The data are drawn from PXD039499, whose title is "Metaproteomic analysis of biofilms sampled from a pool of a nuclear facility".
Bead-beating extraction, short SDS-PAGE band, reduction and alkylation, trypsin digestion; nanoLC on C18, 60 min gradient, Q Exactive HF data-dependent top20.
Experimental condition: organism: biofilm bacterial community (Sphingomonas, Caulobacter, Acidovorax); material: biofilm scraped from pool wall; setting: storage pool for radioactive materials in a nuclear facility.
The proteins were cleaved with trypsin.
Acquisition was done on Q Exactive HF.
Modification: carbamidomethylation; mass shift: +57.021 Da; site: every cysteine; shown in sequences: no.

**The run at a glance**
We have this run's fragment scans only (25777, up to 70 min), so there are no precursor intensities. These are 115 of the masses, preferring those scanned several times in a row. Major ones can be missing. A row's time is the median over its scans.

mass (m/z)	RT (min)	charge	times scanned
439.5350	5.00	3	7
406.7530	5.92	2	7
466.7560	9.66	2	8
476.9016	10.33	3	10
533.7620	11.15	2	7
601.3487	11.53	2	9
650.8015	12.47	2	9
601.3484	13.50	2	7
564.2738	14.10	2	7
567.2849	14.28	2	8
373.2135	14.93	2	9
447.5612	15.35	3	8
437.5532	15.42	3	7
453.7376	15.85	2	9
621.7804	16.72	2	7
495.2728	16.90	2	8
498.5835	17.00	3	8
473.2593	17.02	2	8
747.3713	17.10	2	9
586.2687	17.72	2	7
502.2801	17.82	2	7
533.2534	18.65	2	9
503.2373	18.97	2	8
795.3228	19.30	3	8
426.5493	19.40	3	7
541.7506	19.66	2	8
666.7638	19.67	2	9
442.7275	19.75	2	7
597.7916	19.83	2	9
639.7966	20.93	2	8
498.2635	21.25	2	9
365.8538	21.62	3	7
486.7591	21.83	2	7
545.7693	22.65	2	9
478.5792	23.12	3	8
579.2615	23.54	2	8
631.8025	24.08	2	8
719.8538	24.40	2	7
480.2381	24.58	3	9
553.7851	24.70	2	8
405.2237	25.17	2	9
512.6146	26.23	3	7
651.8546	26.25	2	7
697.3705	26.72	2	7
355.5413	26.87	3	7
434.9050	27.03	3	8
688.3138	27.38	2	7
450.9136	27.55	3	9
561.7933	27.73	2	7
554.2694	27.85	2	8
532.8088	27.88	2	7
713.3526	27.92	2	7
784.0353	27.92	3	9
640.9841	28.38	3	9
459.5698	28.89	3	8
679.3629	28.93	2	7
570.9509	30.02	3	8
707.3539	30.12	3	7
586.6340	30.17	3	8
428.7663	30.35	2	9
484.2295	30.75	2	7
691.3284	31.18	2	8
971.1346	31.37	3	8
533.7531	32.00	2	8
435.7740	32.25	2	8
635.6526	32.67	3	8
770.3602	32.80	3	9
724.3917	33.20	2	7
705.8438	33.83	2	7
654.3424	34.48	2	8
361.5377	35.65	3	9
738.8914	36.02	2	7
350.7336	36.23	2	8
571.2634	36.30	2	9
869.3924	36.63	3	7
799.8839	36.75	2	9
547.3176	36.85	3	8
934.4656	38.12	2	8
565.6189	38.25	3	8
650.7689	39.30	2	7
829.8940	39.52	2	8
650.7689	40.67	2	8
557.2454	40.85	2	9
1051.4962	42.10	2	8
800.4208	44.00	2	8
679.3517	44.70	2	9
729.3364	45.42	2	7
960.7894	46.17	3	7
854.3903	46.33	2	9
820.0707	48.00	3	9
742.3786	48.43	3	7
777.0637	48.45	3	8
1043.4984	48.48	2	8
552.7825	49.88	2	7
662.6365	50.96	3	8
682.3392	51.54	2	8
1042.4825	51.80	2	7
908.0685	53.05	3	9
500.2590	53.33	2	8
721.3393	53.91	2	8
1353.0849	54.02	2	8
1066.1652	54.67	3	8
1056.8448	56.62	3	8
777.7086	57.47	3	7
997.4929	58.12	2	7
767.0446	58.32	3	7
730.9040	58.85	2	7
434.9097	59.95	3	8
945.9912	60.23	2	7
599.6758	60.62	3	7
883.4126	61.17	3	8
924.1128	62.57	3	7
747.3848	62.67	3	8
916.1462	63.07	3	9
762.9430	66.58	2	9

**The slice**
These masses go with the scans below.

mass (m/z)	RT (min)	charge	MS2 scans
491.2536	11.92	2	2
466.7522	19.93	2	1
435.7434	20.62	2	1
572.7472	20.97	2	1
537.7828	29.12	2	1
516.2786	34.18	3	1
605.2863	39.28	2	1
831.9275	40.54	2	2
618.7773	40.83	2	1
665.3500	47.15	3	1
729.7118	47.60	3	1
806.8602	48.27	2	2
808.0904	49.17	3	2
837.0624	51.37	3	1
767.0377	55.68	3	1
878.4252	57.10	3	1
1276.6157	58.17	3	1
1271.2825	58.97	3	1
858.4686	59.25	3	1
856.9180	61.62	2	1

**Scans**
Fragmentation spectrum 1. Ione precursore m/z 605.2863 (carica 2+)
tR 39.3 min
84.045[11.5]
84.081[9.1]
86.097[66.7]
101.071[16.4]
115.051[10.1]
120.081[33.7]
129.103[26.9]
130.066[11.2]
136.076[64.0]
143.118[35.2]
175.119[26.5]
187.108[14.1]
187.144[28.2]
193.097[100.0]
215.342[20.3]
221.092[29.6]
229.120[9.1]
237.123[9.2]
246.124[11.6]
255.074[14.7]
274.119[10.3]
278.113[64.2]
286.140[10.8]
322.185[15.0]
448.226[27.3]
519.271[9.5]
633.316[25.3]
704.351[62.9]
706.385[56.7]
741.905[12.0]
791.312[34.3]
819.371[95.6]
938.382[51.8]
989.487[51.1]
Interpreted peaks: Imm-L/I 86.097; Imm-Y 136.076; y1 175.119; a2 193.097; b2 221.092; int LD 229.120; int SW-CO 246.124; int SW 274.119; b3 278.113; int GLD 286.140; y3 448.226; y4 519.271; y5 633.316; y6 704.351; y7 819.371; y9 989.487
ID: GYGLDANASWR [high, 99%]

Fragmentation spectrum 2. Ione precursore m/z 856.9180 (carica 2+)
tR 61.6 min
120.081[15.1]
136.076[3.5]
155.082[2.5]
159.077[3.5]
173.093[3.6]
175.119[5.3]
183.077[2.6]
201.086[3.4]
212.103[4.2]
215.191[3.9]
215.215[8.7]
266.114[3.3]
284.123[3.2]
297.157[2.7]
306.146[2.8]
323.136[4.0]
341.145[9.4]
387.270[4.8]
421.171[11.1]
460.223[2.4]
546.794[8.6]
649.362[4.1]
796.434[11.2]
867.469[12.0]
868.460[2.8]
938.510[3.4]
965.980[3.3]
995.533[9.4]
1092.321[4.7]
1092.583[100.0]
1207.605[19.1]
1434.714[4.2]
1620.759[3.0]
Interpreted peaks: Imm-F 120.081; int PG 155.082; int TG 159.077; a2 173.093; y1 175.119; b2-H2O 183.077; b2 201.086; b3-H2O 284.123; int PGAA 297.157; int TGF 306.146; b4-H2O 341.145; y3 387.270; int TGFD 421.171; y10++ 546.794; y5 649.362; y6 796.434; y7 867.469; y8 938.510; y9 995.533; y10 1092.583; y11 1207.605
ID: EATGFDPGAAFFDVLR [high, 99%]

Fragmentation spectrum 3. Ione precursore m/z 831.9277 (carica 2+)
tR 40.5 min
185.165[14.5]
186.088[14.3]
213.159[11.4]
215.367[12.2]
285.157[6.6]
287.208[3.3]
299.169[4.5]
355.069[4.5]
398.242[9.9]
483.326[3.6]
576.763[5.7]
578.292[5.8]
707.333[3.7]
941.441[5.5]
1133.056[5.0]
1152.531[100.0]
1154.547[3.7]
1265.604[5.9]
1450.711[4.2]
Interpreted peaks: a2 185.165; int GQ 186.088; b2 213.159; int VGQ 285.157; b4 398.242; y10++ 576.763; y5 578.292; y6 707.333; y8 941.441; y10 1152.531; y11 1265.604; y13 1450.711
ID: LVGQLPNSFESTNTR [fairly high, 90%]

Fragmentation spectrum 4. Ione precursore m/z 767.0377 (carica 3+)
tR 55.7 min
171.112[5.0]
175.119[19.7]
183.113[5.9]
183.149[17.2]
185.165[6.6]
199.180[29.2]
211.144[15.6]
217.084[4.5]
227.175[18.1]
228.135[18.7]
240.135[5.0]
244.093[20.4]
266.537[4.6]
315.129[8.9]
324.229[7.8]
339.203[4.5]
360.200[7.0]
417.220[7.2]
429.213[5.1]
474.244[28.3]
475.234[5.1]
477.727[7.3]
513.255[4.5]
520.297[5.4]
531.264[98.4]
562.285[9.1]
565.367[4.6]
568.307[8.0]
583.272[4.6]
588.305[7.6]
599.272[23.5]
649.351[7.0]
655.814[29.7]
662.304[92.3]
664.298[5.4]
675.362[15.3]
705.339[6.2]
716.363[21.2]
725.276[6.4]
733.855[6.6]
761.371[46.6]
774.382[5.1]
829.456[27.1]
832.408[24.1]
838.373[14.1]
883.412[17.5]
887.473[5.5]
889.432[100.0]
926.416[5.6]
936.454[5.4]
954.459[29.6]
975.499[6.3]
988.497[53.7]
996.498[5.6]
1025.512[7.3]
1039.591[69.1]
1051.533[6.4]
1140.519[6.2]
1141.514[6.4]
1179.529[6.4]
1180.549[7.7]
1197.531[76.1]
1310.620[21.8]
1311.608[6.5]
Interpreted peaks: int GI 171.112; y1 175.119; int VGA 228.135; b3 240.135; int ADG 244.093; int GAAD 315.129; y3 360.200; y4 417.220; y5 474.244; y6 531.264; b6 568.307; y7 662.304; y8 761.371; y9 832.408; b9 883.412; y10 889.432; b10-H2O 936.454; b10 954.459; y11 988.497; b12 1140.519; b12 isotope 1141.514; b13-H2O 1179.529; b13 1197.531; b14 1310.620
ID: APASLQEEGAADGIVGAVMGGGNAR isolated at M+1 [fairly high, 90%]

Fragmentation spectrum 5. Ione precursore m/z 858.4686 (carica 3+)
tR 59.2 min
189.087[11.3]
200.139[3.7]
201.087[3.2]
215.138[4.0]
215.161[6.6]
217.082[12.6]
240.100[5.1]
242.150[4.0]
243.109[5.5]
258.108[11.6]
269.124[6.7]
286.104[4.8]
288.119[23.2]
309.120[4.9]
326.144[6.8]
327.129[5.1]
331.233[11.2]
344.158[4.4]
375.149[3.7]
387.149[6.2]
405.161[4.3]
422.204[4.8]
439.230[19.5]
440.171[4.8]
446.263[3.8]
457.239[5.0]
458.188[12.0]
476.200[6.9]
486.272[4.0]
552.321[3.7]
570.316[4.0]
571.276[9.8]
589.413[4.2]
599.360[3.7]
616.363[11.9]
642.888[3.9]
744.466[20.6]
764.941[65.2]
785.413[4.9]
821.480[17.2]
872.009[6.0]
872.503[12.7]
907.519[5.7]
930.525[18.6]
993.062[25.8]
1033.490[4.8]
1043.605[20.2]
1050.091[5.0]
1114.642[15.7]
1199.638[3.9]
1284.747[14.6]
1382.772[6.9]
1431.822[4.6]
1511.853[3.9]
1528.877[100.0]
Interpreted peaks: b2 189.087; int EA 201.087; int TL 215.138; int SE 217.082; int ALG 242.150; int GNA 243.109; b3-H2O 258.108; int SEA 288.119; y3 331.233; int GNAT 344.158; int SSEA 375.149; b4-H2O 387.149; b4 405.161; y4 446.263; b5-H2O 458.188; b5 476.200; int PFGLA 486.272; b6-H2O 571.276; y6 616.363; y13++ 642.888; y7 744.466; y15++ 764.941; y16++ 821.480; y17++ 872.009; y18++ 907.519; y9 930.525; y20++ 993.062; y10 1043.605; y11 1114.642; y13 1284.747; y14 1431.822; y15-NH3 1511.853; y15 1528.877
ID: TSSEALGNATLPFGLALADKGLDALK [high, 99%]

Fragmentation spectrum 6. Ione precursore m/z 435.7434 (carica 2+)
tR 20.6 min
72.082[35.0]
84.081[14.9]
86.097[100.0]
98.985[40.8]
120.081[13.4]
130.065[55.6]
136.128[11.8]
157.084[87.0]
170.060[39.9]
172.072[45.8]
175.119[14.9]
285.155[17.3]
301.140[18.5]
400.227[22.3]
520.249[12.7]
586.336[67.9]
Interpreted peaks: Imm-V 72.082; Imm-L/I 86.097; b2 172.072; y1 175.119; b3 285.155; y3 400.227; y5 586.336
ID: NGISVPQR [medium, 80%] or GGGLDAKPR [very low, 15%]
Different peptides fit this precursor.

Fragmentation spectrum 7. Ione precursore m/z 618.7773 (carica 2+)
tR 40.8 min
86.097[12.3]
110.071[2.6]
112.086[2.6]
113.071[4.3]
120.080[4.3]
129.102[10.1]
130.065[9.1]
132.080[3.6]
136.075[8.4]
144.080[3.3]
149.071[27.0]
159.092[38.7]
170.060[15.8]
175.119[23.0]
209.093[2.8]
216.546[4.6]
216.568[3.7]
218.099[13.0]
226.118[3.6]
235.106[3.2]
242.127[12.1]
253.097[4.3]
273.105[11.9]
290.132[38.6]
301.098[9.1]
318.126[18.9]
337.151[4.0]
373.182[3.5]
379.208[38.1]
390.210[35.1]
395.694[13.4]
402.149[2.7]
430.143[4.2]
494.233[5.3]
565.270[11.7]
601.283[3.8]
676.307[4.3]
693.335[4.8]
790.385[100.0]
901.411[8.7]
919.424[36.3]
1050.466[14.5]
Interpreted peaks: Imm-R-NH3 112.086; Imm-F 120.080; Imm-W 159.092; y1 175.119; int PQ 226.118; a2 290.132; b2 318.126; y3 379.208; y7++ 395.694; y4 494.233; y5 565.270; y6-NH3 676.307; y6 693.335; y7 790.385; y8-H2O 901.411; y8 919.424; y9 1050.466
ID: WMEPQADGFR [high, 99%]

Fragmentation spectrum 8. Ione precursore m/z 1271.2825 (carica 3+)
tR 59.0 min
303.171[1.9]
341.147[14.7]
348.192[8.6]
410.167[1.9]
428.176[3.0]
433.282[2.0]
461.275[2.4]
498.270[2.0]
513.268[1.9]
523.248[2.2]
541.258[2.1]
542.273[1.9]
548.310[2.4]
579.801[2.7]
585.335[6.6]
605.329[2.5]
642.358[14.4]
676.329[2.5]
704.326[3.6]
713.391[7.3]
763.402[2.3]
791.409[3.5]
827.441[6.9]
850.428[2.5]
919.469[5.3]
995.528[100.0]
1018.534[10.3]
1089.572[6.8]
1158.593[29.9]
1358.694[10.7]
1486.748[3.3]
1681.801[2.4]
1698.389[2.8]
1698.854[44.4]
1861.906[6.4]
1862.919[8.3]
Interpreted peaks: int PDQ 341.147; b3 348.192; int PDQS 428.176; a4 433.282; b4 461.275; y10++ 498.270; b5 548.310; y11++ 579.801; y5 585.335; b6 605.329; y6 642.358; int PDQSLY 704.326; y7 713.391; b7 791.409; y8 827.441; b8 919.469; y10 995.528; b9 1018.534; b10 1089.572; y11 1158.593; y13 1358.694; y14 1486.748; y16-NH3 1681.801; y16 1698.854; y17 1861.906; y17 isotope 1862.919
ID: AIYLSGWQVAADANTAGQMYPDQSLYPANAGPELAR isolated at M+2 [fairly high, 95%]

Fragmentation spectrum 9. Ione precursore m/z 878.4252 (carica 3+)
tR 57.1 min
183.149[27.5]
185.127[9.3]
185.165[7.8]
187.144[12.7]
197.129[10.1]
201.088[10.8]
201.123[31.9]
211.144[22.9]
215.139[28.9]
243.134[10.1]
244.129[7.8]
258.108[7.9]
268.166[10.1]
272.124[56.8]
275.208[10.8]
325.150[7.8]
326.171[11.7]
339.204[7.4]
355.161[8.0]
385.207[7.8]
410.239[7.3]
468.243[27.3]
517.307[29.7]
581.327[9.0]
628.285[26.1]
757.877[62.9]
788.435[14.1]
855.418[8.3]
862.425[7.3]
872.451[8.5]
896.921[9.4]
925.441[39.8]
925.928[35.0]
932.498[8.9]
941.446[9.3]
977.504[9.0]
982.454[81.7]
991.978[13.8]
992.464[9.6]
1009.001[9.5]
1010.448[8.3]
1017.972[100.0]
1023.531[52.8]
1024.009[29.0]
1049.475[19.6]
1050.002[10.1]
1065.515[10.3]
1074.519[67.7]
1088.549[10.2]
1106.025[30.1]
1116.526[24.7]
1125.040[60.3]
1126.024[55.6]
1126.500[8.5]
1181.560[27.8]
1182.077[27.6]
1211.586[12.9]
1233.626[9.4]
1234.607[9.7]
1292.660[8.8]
Interpreted peaks: int LA 185.127; int LT-CO 187.144; int LT-H2O 197.129; int AE 201.088; int LT 215.139; int EL 243.134; a3 244.129; b3 272.124; b4 385.207; b5-H2O 468.243; y4 517.307; b6-H2O 581.327; y12++ 757.877; y6 788.435; y14++ 896.921; y15++ 925.441; y16++ 982.454; b18-H2O++ 992.464; y17++ 1017.972; y18-H2O++ 1065.515; y18++ 1074.519; y19-NH3++ 1116.526; y19++ 1125.040; y20++ 1181.560
ID: AAELTLANGYDYFVMADRDTQLR [fairly high, 90%]

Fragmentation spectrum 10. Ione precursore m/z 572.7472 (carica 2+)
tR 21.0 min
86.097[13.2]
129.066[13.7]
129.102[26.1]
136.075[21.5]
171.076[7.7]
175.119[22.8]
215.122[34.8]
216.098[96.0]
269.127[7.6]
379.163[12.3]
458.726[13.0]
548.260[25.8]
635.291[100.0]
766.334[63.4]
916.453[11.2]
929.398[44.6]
Interpreted peaks: Imm-Y 136.075; y1 175.119; b2 216.098; b3 379.163; y5 548.260; y6 635.291; y7 766.334; y8 929.398
ID: TNYMSGGQMR [high, 99%]

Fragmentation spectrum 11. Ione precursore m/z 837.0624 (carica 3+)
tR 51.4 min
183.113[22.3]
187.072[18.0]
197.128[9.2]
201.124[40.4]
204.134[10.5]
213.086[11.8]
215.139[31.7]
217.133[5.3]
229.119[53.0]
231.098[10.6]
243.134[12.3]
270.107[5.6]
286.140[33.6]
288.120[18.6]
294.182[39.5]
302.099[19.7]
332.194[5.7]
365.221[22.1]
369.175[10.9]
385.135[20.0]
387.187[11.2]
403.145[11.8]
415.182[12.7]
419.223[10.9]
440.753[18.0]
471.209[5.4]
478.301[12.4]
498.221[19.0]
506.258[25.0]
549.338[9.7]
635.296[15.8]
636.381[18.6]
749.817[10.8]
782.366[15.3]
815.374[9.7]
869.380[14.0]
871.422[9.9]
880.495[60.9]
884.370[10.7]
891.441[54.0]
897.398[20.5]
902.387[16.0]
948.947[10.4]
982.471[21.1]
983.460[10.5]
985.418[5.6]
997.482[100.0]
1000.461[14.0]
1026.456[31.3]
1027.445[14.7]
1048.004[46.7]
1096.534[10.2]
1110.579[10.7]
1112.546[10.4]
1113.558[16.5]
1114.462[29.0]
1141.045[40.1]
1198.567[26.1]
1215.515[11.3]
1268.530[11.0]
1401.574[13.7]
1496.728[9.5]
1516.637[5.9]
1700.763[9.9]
Interpreted peaks: y3++ 183.113; int GE 187.072; a2 201.124; int PD 213.086; b2 229.119; int ET 231.098; int GET-H2O 270.107; b3 286.140; int GET 288.120; y2 294.182; int DGE 302.099; y3 365.221; a4 387.187; int DGET 403.145; b4 415.182; y8++ 440.753; y4 478.301; b5-H2O 498.221; y5 549.338; y6 636.381; y8 880.495; y16++ 891.441; y17++ 948.947; y18++ 997.482; y19++ 1048.004; y10 1110.579; y21++ 1141.045; y22++ 1198.567; y14 1496.728
ID: LDGETPDERPSSDTEPFSALAFK [high, 99%]
Probably co-isolated: EIETYHNLLEGGQEDFESSGAGK, 3+, precursor 837.38. Ions: y2 204.134; b2 243.134; y4 332.194; y5 419.223; y6 506.258; y7 635.296; y8 782.366; y9 897.398; b9 1113.558

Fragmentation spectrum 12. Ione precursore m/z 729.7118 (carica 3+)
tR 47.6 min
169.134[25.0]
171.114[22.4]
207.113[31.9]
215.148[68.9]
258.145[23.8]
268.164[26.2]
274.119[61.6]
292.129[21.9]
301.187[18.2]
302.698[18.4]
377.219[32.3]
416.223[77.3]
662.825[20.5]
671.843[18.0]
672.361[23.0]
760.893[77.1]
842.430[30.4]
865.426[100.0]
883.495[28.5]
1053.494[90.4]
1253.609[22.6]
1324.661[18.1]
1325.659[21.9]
Interpreted peaks: int GL 171.114; a2 207.113; int SGL 258.145; int PVA 268.164; b3-H2O 274.119; b3 292.129; y4 416.223; y13++ 662.825; y15++ 760.893; y16++ 842.430; y8 865.426; y10 1053.494; y12 1253.609; y13 1324.661; y13 isotope 1325.659
ID: FSGLVYPVASLSTPNTHPGSR [fairly high, 90%]

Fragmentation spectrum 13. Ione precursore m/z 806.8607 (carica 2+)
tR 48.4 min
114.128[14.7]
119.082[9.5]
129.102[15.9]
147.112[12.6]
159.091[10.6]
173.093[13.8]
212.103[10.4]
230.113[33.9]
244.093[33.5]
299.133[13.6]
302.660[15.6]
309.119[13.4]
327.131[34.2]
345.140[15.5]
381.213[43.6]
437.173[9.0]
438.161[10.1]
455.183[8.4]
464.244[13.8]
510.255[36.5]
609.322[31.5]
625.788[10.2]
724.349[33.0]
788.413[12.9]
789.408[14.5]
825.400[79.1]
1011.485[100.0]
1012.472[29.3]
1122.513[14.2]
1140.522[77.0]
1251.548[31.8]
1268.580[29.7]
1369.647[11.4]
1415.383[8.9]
Interpreted peaks: y1-H2O 129.102; y1 147.112; Imm-W 159.091; int AT 173.093; int TQ-H2O 212.103; int TQ 230.113; b3 244.093; b4-H2O 327.131; b4 345.140; y3 381.213; b5-H2O 455.183; y4 510.255; y5 609.322; y10-H2O++ 625.788; y6 724.349; y7 825.400; y8 1011.485; y9-H2O 1122.513; y9 1140.522; y10-NH3 1251.548; y10 1268.580
ID: GDATQEWTDVESFK [high, 99%]

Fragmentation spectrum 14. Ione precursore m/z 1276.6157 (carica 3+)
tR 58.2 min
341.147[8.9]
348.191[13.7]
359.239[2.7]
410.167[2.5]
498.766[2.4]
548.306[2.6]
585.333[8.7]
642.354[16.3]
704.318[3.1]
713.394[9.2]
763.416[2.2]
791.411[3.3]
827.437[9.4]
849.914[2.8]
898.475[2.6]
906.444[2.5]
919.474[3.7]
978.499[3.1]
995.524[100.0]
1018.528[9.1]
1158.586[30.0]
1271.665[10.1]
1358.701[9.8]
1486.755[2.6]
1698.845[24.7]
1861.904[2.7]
Interpreted peaks: int PDQ 341.147; b3 348.191; y3 359.239; b5 548.306; y5 585.333; y6 642.354; int PDQSLY 704.318; y7 713.394; a7 763.416; b7 791.411; y8 827.437; y16++ 849.914; y9 898.475; b8 919.474; y10-NH3 978.499; y10 995.524; b9 1018.528; y11 1158.586; y12 1271.665; y13 1358.701; y14 1486.755; y16 1698.845; y17 1861.904
ID: AIYLSGWQVAADANTAGQM(ox)YPDQSLYPANAGPELAR isolated at M+2 [fairly high, 95%]

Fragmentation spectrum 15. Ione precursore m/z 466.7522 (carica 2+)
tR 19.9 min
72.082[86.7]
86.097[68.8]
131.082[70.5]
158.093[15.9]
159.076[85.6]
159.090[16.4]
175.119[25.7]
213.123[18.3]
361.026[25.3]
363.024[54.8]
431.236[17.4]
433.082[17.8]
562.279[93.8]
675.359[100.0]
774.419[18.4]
Interpreted peaks: Imm-V 72.082; Imm-L/I 86.097; a2 131.082; y1-NH3 158.093; b2 159.076; y1 175.119; y3 431.236; y4 562.279; y5 675.359
ID: SAVLMQQR [high, 99%]

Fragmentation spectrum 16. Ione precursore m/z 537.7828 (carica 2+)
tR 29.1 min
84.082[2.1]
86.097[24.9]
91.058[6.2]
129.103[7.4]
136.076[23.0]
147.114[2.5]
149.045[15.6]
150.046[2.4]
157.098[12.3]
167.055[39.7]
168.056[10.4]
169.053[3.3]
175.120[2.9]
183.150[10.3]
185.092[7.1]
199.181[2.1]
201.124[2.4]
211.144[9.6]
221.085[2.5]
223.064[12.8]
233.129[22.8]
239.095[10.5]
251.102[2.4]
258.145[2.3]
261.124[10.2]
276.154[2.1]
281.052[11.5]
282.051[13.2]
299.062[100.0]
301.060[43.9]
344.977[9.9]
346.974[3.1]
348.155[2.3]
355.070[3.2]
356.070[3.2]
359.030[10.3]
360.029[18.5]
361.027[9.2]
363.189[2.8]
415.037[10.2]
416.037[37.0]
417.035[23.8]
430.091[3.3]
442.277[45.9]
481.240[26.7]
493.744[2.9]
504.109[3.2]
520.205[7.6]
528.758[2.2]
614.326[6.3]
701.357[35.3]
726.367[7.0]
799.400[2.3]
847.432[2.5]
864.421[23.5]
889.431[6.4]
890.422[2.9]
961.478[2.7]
Interpreted peaks: Imm-L/I 86.097; Imm-Y 136.076; y1 175.120; a2 183.150; b2 211.144; int PYS 348.155; y4 442.277; y9++ 481.240; int PYSGD 520.205; y6 614.326; y7 701.357; y8 864.421; y9 961.478
ID: LPYSGDPVAR [high, 99%]

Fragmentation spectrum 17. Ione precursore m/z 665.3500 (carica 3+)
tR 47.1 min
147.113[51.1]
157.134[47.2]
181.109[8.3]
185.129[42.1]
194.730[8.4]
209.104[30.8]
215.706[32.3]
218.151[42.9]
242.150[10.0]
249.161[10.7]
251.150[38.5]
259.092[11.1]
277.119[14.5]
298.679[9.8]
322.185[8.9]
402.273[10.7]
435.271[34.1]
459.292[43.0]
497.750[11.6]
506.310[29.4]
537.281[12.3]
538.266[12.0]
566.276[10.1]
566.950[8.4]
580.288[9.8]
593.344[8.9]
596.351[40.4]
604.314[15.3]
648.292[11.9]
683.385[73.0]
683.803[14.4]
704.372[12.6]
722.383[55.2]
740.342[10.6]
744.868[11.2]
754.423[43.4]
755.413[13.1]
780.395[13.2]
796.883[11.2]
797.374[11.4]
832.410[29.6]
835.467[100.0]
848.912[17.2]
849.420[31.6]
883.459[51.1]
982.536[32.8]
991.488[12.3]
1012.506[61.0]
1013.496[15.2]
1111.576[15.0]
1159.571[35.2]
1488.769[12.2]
Interpreted peaks: y1 147.113; a2 157.134; int HA-CO 181.109; b2 185.129; int HA 209.104; y2 218.151; int GAL 242.150; int LH 251.150; int EE 259.092; int FE 277.119; y6++ 298.679; int LHA 322.185; y4 402.273; b4 435.271; y5 459.292; y10-H2O++ 497.750; b5 506.310; y11++ 580.288; b6 593.344; y6 596.351; y7 683.385; b7-H2O 704.372; b7 722.383; y14++ 744.868; y8 754.423; y15++ 780.395; b15++ 796.883; b16++ 832.410; b8 835.467; y16++ 848.912; y16++ isotope 849.420; y9 883.459; b9 982.536; y10 1012.506; b10 1111.576; y11 1159.571
ID: ALLHASELFEEASHGALAK [high, 99%]

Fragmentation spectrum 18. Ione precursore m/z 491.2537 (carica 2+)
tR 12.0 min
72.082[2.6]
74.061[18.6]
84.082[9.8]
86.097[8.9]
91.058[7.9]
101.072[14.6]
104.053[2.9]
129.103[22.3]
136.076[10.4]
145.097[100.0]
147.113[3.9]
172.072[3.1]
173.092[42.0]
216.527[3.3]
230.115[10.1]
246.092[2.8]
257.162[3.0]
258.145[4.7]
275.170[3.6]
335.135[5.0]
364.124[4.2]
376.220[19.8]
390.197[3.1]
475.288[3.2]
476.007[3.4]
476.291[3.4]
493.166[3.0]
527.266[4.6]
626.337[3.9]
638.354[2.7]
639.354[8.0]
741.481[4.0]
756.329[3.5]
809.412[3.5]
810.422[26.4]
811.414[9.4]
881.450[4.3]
Interpreted peaks: Imm-V 72.082; a1 74.061; Imm-K-NH3 84.082; Imm-Q 101.072; y1-H2O 129.103; Imm-Y 136.076; a2 145.097; y1 147.113; int GN 172.072; b2 173.092; b3 230.115; y2-H2O 257.162; y2-NH3 258.145; y2 275.170; int GNY 335.135; y3 376.220; y4 475.288; y5 638.354; y7 809.412
ID: TAGNYVTQK [high, 99%]

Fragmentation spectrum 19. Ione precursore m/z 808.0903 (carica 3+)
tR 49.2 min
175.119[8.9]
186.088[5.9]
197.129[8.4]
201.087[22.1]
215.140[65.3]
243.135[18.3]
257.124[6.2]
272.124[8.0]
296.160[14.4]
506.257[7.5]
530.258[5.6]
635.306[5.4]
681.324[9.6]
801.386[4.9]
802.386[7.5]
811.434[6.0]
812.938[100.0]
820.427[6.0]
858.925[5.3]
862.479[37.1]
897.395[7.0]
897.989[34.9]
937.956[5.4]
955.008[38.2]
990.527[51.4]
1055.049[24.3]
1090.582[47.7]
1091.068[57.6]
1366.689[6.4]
Interpreted peaks: y1 175.119; int AN 186.088; int VP 197.129; int AE 201.087; a2 215.140; b2 243.135; int ANA 257.124; int AEA 272.124; b3-H2O 296.160; b7-H2O 681.324; y14++ 812.938; y15++ 862.479; y16++ 897.989; y17++ 955.008; y18++ 990.527; y19++ 1055.049; y20++ 1090.582
ID: EIAEANAVPLSELRDPQTLAER [fairly high, 90%]

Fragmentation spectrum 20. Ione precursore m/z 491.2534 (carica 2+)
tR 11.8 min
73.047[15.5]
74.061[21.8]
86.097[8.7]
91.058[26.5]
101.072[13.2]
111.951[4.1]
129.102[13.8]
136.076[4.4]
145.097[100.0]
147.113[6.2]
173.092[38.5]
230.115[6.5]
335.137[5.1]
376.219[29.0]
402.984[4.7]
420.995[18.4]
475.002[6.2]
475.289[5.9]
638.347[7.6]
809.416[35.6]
Same precursor as scan 18 and at about the same time. The peaks in common include that scan's b2, b3, y1, y3, y4, y5 and y7.
Interpreted peaks: a1 74.061; Imm-Q 101.072; y1-H2O 129.102; Imm-Y 136.076; a2 145.097; y1 147.113; b2 173.092; b3 230.115; int GNY 335.137; y3 376.219; y4 475.289; y5 638.347; y7 809.416
ID: TAGNYVTQK [high, 99%]

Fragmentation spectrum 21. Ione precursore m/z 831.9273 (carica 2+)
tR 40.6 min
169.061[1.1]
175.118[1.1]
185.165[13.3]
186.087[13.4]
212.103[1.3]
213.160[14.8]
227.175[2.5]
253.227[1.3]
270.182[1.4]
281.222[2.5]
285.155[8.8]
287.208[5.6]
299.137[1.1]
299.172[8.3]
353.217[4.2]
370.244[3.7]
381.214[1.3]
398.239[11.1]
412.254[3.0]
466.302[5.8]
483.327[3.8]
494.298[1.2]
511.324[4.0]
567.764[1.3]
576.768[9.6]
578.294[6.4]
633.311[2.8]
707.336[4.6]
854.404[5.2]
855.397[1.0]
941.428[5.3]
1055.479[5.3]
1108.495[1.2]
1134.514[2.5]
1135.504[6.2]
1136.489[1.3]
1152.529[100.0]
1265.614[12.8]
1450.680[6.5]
The same precursor as scan 3 and at about the same time. Shared peaks include scan 3's b4, y5, y6, y8, y10, y10++, y11 and y13.
Interpreted peaks: y1 175.118; a2 185.165; int GQ 186.087; int PN 212.103; b2 213.160; b3 270.182; int VGQ 285.155; int PNS 299.137; int GQL 299.172; a4 370.244; b4-NH3 381.214; b4 398.239; a5 483.327; b5-NH3 494.298; b5 511.324; y10-H2O++ 567.764; y10++ 576.768; y5 578.294; y11++ 633.311; y6 707.336; y7 854.404; y8 941.428; y9 1055.479; y10-H2O 1134.514; y10-NH3 1135.504; y10 1152.529; y11 1265.614; y13 1450.680
ID: LVGQLPNSFESTNTR [high, 99%]

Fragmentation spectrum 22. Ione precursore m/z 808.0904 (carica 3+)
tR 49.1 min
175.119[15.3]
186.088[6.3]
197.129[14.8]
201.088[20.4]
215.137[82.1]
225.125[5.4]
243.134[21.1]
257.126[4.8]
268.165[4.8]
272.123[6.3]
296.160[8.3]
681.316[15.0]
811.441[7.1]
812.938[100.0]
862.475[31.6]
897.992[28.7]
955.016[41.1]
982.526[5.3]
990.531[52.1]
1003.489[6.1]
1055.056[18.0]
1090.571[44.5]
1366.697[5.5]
Same precursor as scan 19 and at about the same time. Recurring here: that scan's y1, y14++, y15++, y16++, y17++, y18++, y19++ and y20++.
Interpreted peaks: y1 175.119; int AN 186.088; int VP 197.129; int AE 201.088; a2 215.137; b2-H2O 225.125; b2 243.134; int ANA 257.126; int AVP 268.165; int AEA 272.123; b3-H2O 296.160; b7-H2O 681.316; y14++ 812.938; y15++ 862.475; y16++ 897.992; y17++ 955.016; y18++ 990.531; y19++ 1055.056; y20++ 1090.571
ID: EIAEANAVPLSELRDPQTLAER [fairly high, 90%]

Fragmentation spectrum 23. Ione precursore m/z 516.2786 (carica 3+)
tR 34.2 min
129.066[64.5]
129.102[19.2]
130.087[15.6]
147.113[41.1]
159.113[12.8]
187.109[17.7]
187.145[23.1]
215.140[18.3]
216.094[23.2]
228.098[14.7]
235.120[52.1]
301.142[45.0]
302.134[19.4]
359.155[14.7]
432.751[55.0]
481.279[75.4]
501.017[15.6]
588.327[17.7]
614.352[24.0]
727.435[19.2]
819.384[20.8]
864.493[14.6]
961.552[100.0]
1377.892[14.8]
Interpreted peaks: b2 129.066; y1-H2O 129.102; y1-NH3 130.087; y1 147.113; int SV-CO 159.113; int SV 187.109; int PH 235.120; int SVD 302.134; int GSVD 359.155; y8++ 432.751; y9++ 481.279; y11++ 588.327; y6 614.352; y7 727.435; y8 864.493; y9 961.552
ID: AGGSVDVPHIVPAAEK [fairly high, 90%]

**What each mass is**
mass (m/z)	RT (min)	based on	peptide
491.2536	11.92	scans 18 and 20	TAGNYVTQK
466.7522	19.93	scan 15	SAVLMQQR
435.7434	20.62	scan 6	NGISVPQR (uncertain)
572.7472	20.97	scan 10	TNYMSGGQMR
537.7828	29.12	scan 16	LPYSGDPVAR
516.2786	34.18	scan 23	AGGSVDVPHIVPAAEK
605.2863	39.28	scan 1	GYGLDANASWR
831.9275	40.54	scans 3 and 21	LVGQLPNSFESTNTR
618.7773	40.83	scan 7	WMEPQADGFR
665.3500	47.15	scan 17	ALLHASELFEEASHGALAK
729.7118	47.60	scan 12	FSGLVYPVASLSTPNTHPGSR
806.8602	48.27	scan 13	GDATQEWTDVESFK
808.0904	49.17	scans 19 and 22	EIAEANAVPLSELRDPQTLAER
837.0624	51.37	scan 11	LDGETPDERPSSDTEPFSALAFK
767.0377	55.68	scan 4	APASLQEEGAADGIVGAVMGGGNAR isolated at M+1
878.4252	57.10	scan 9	AAELTLANGYDYFVMADRDTQLR
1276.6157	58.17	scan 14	AIYLSGWQVAADANTAGQM(ox)YPDQSLYPANAGPELAR isolated at M+2
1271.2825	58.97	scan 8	AIYLSGWQVAADANTAGQMYPDQSLYPANAGPELAR isolated at M+2
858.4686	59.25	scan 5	TSSEALGNATLPFGLALADKGLDALK
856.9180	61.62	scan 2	EATGFDPGAAFFDVLR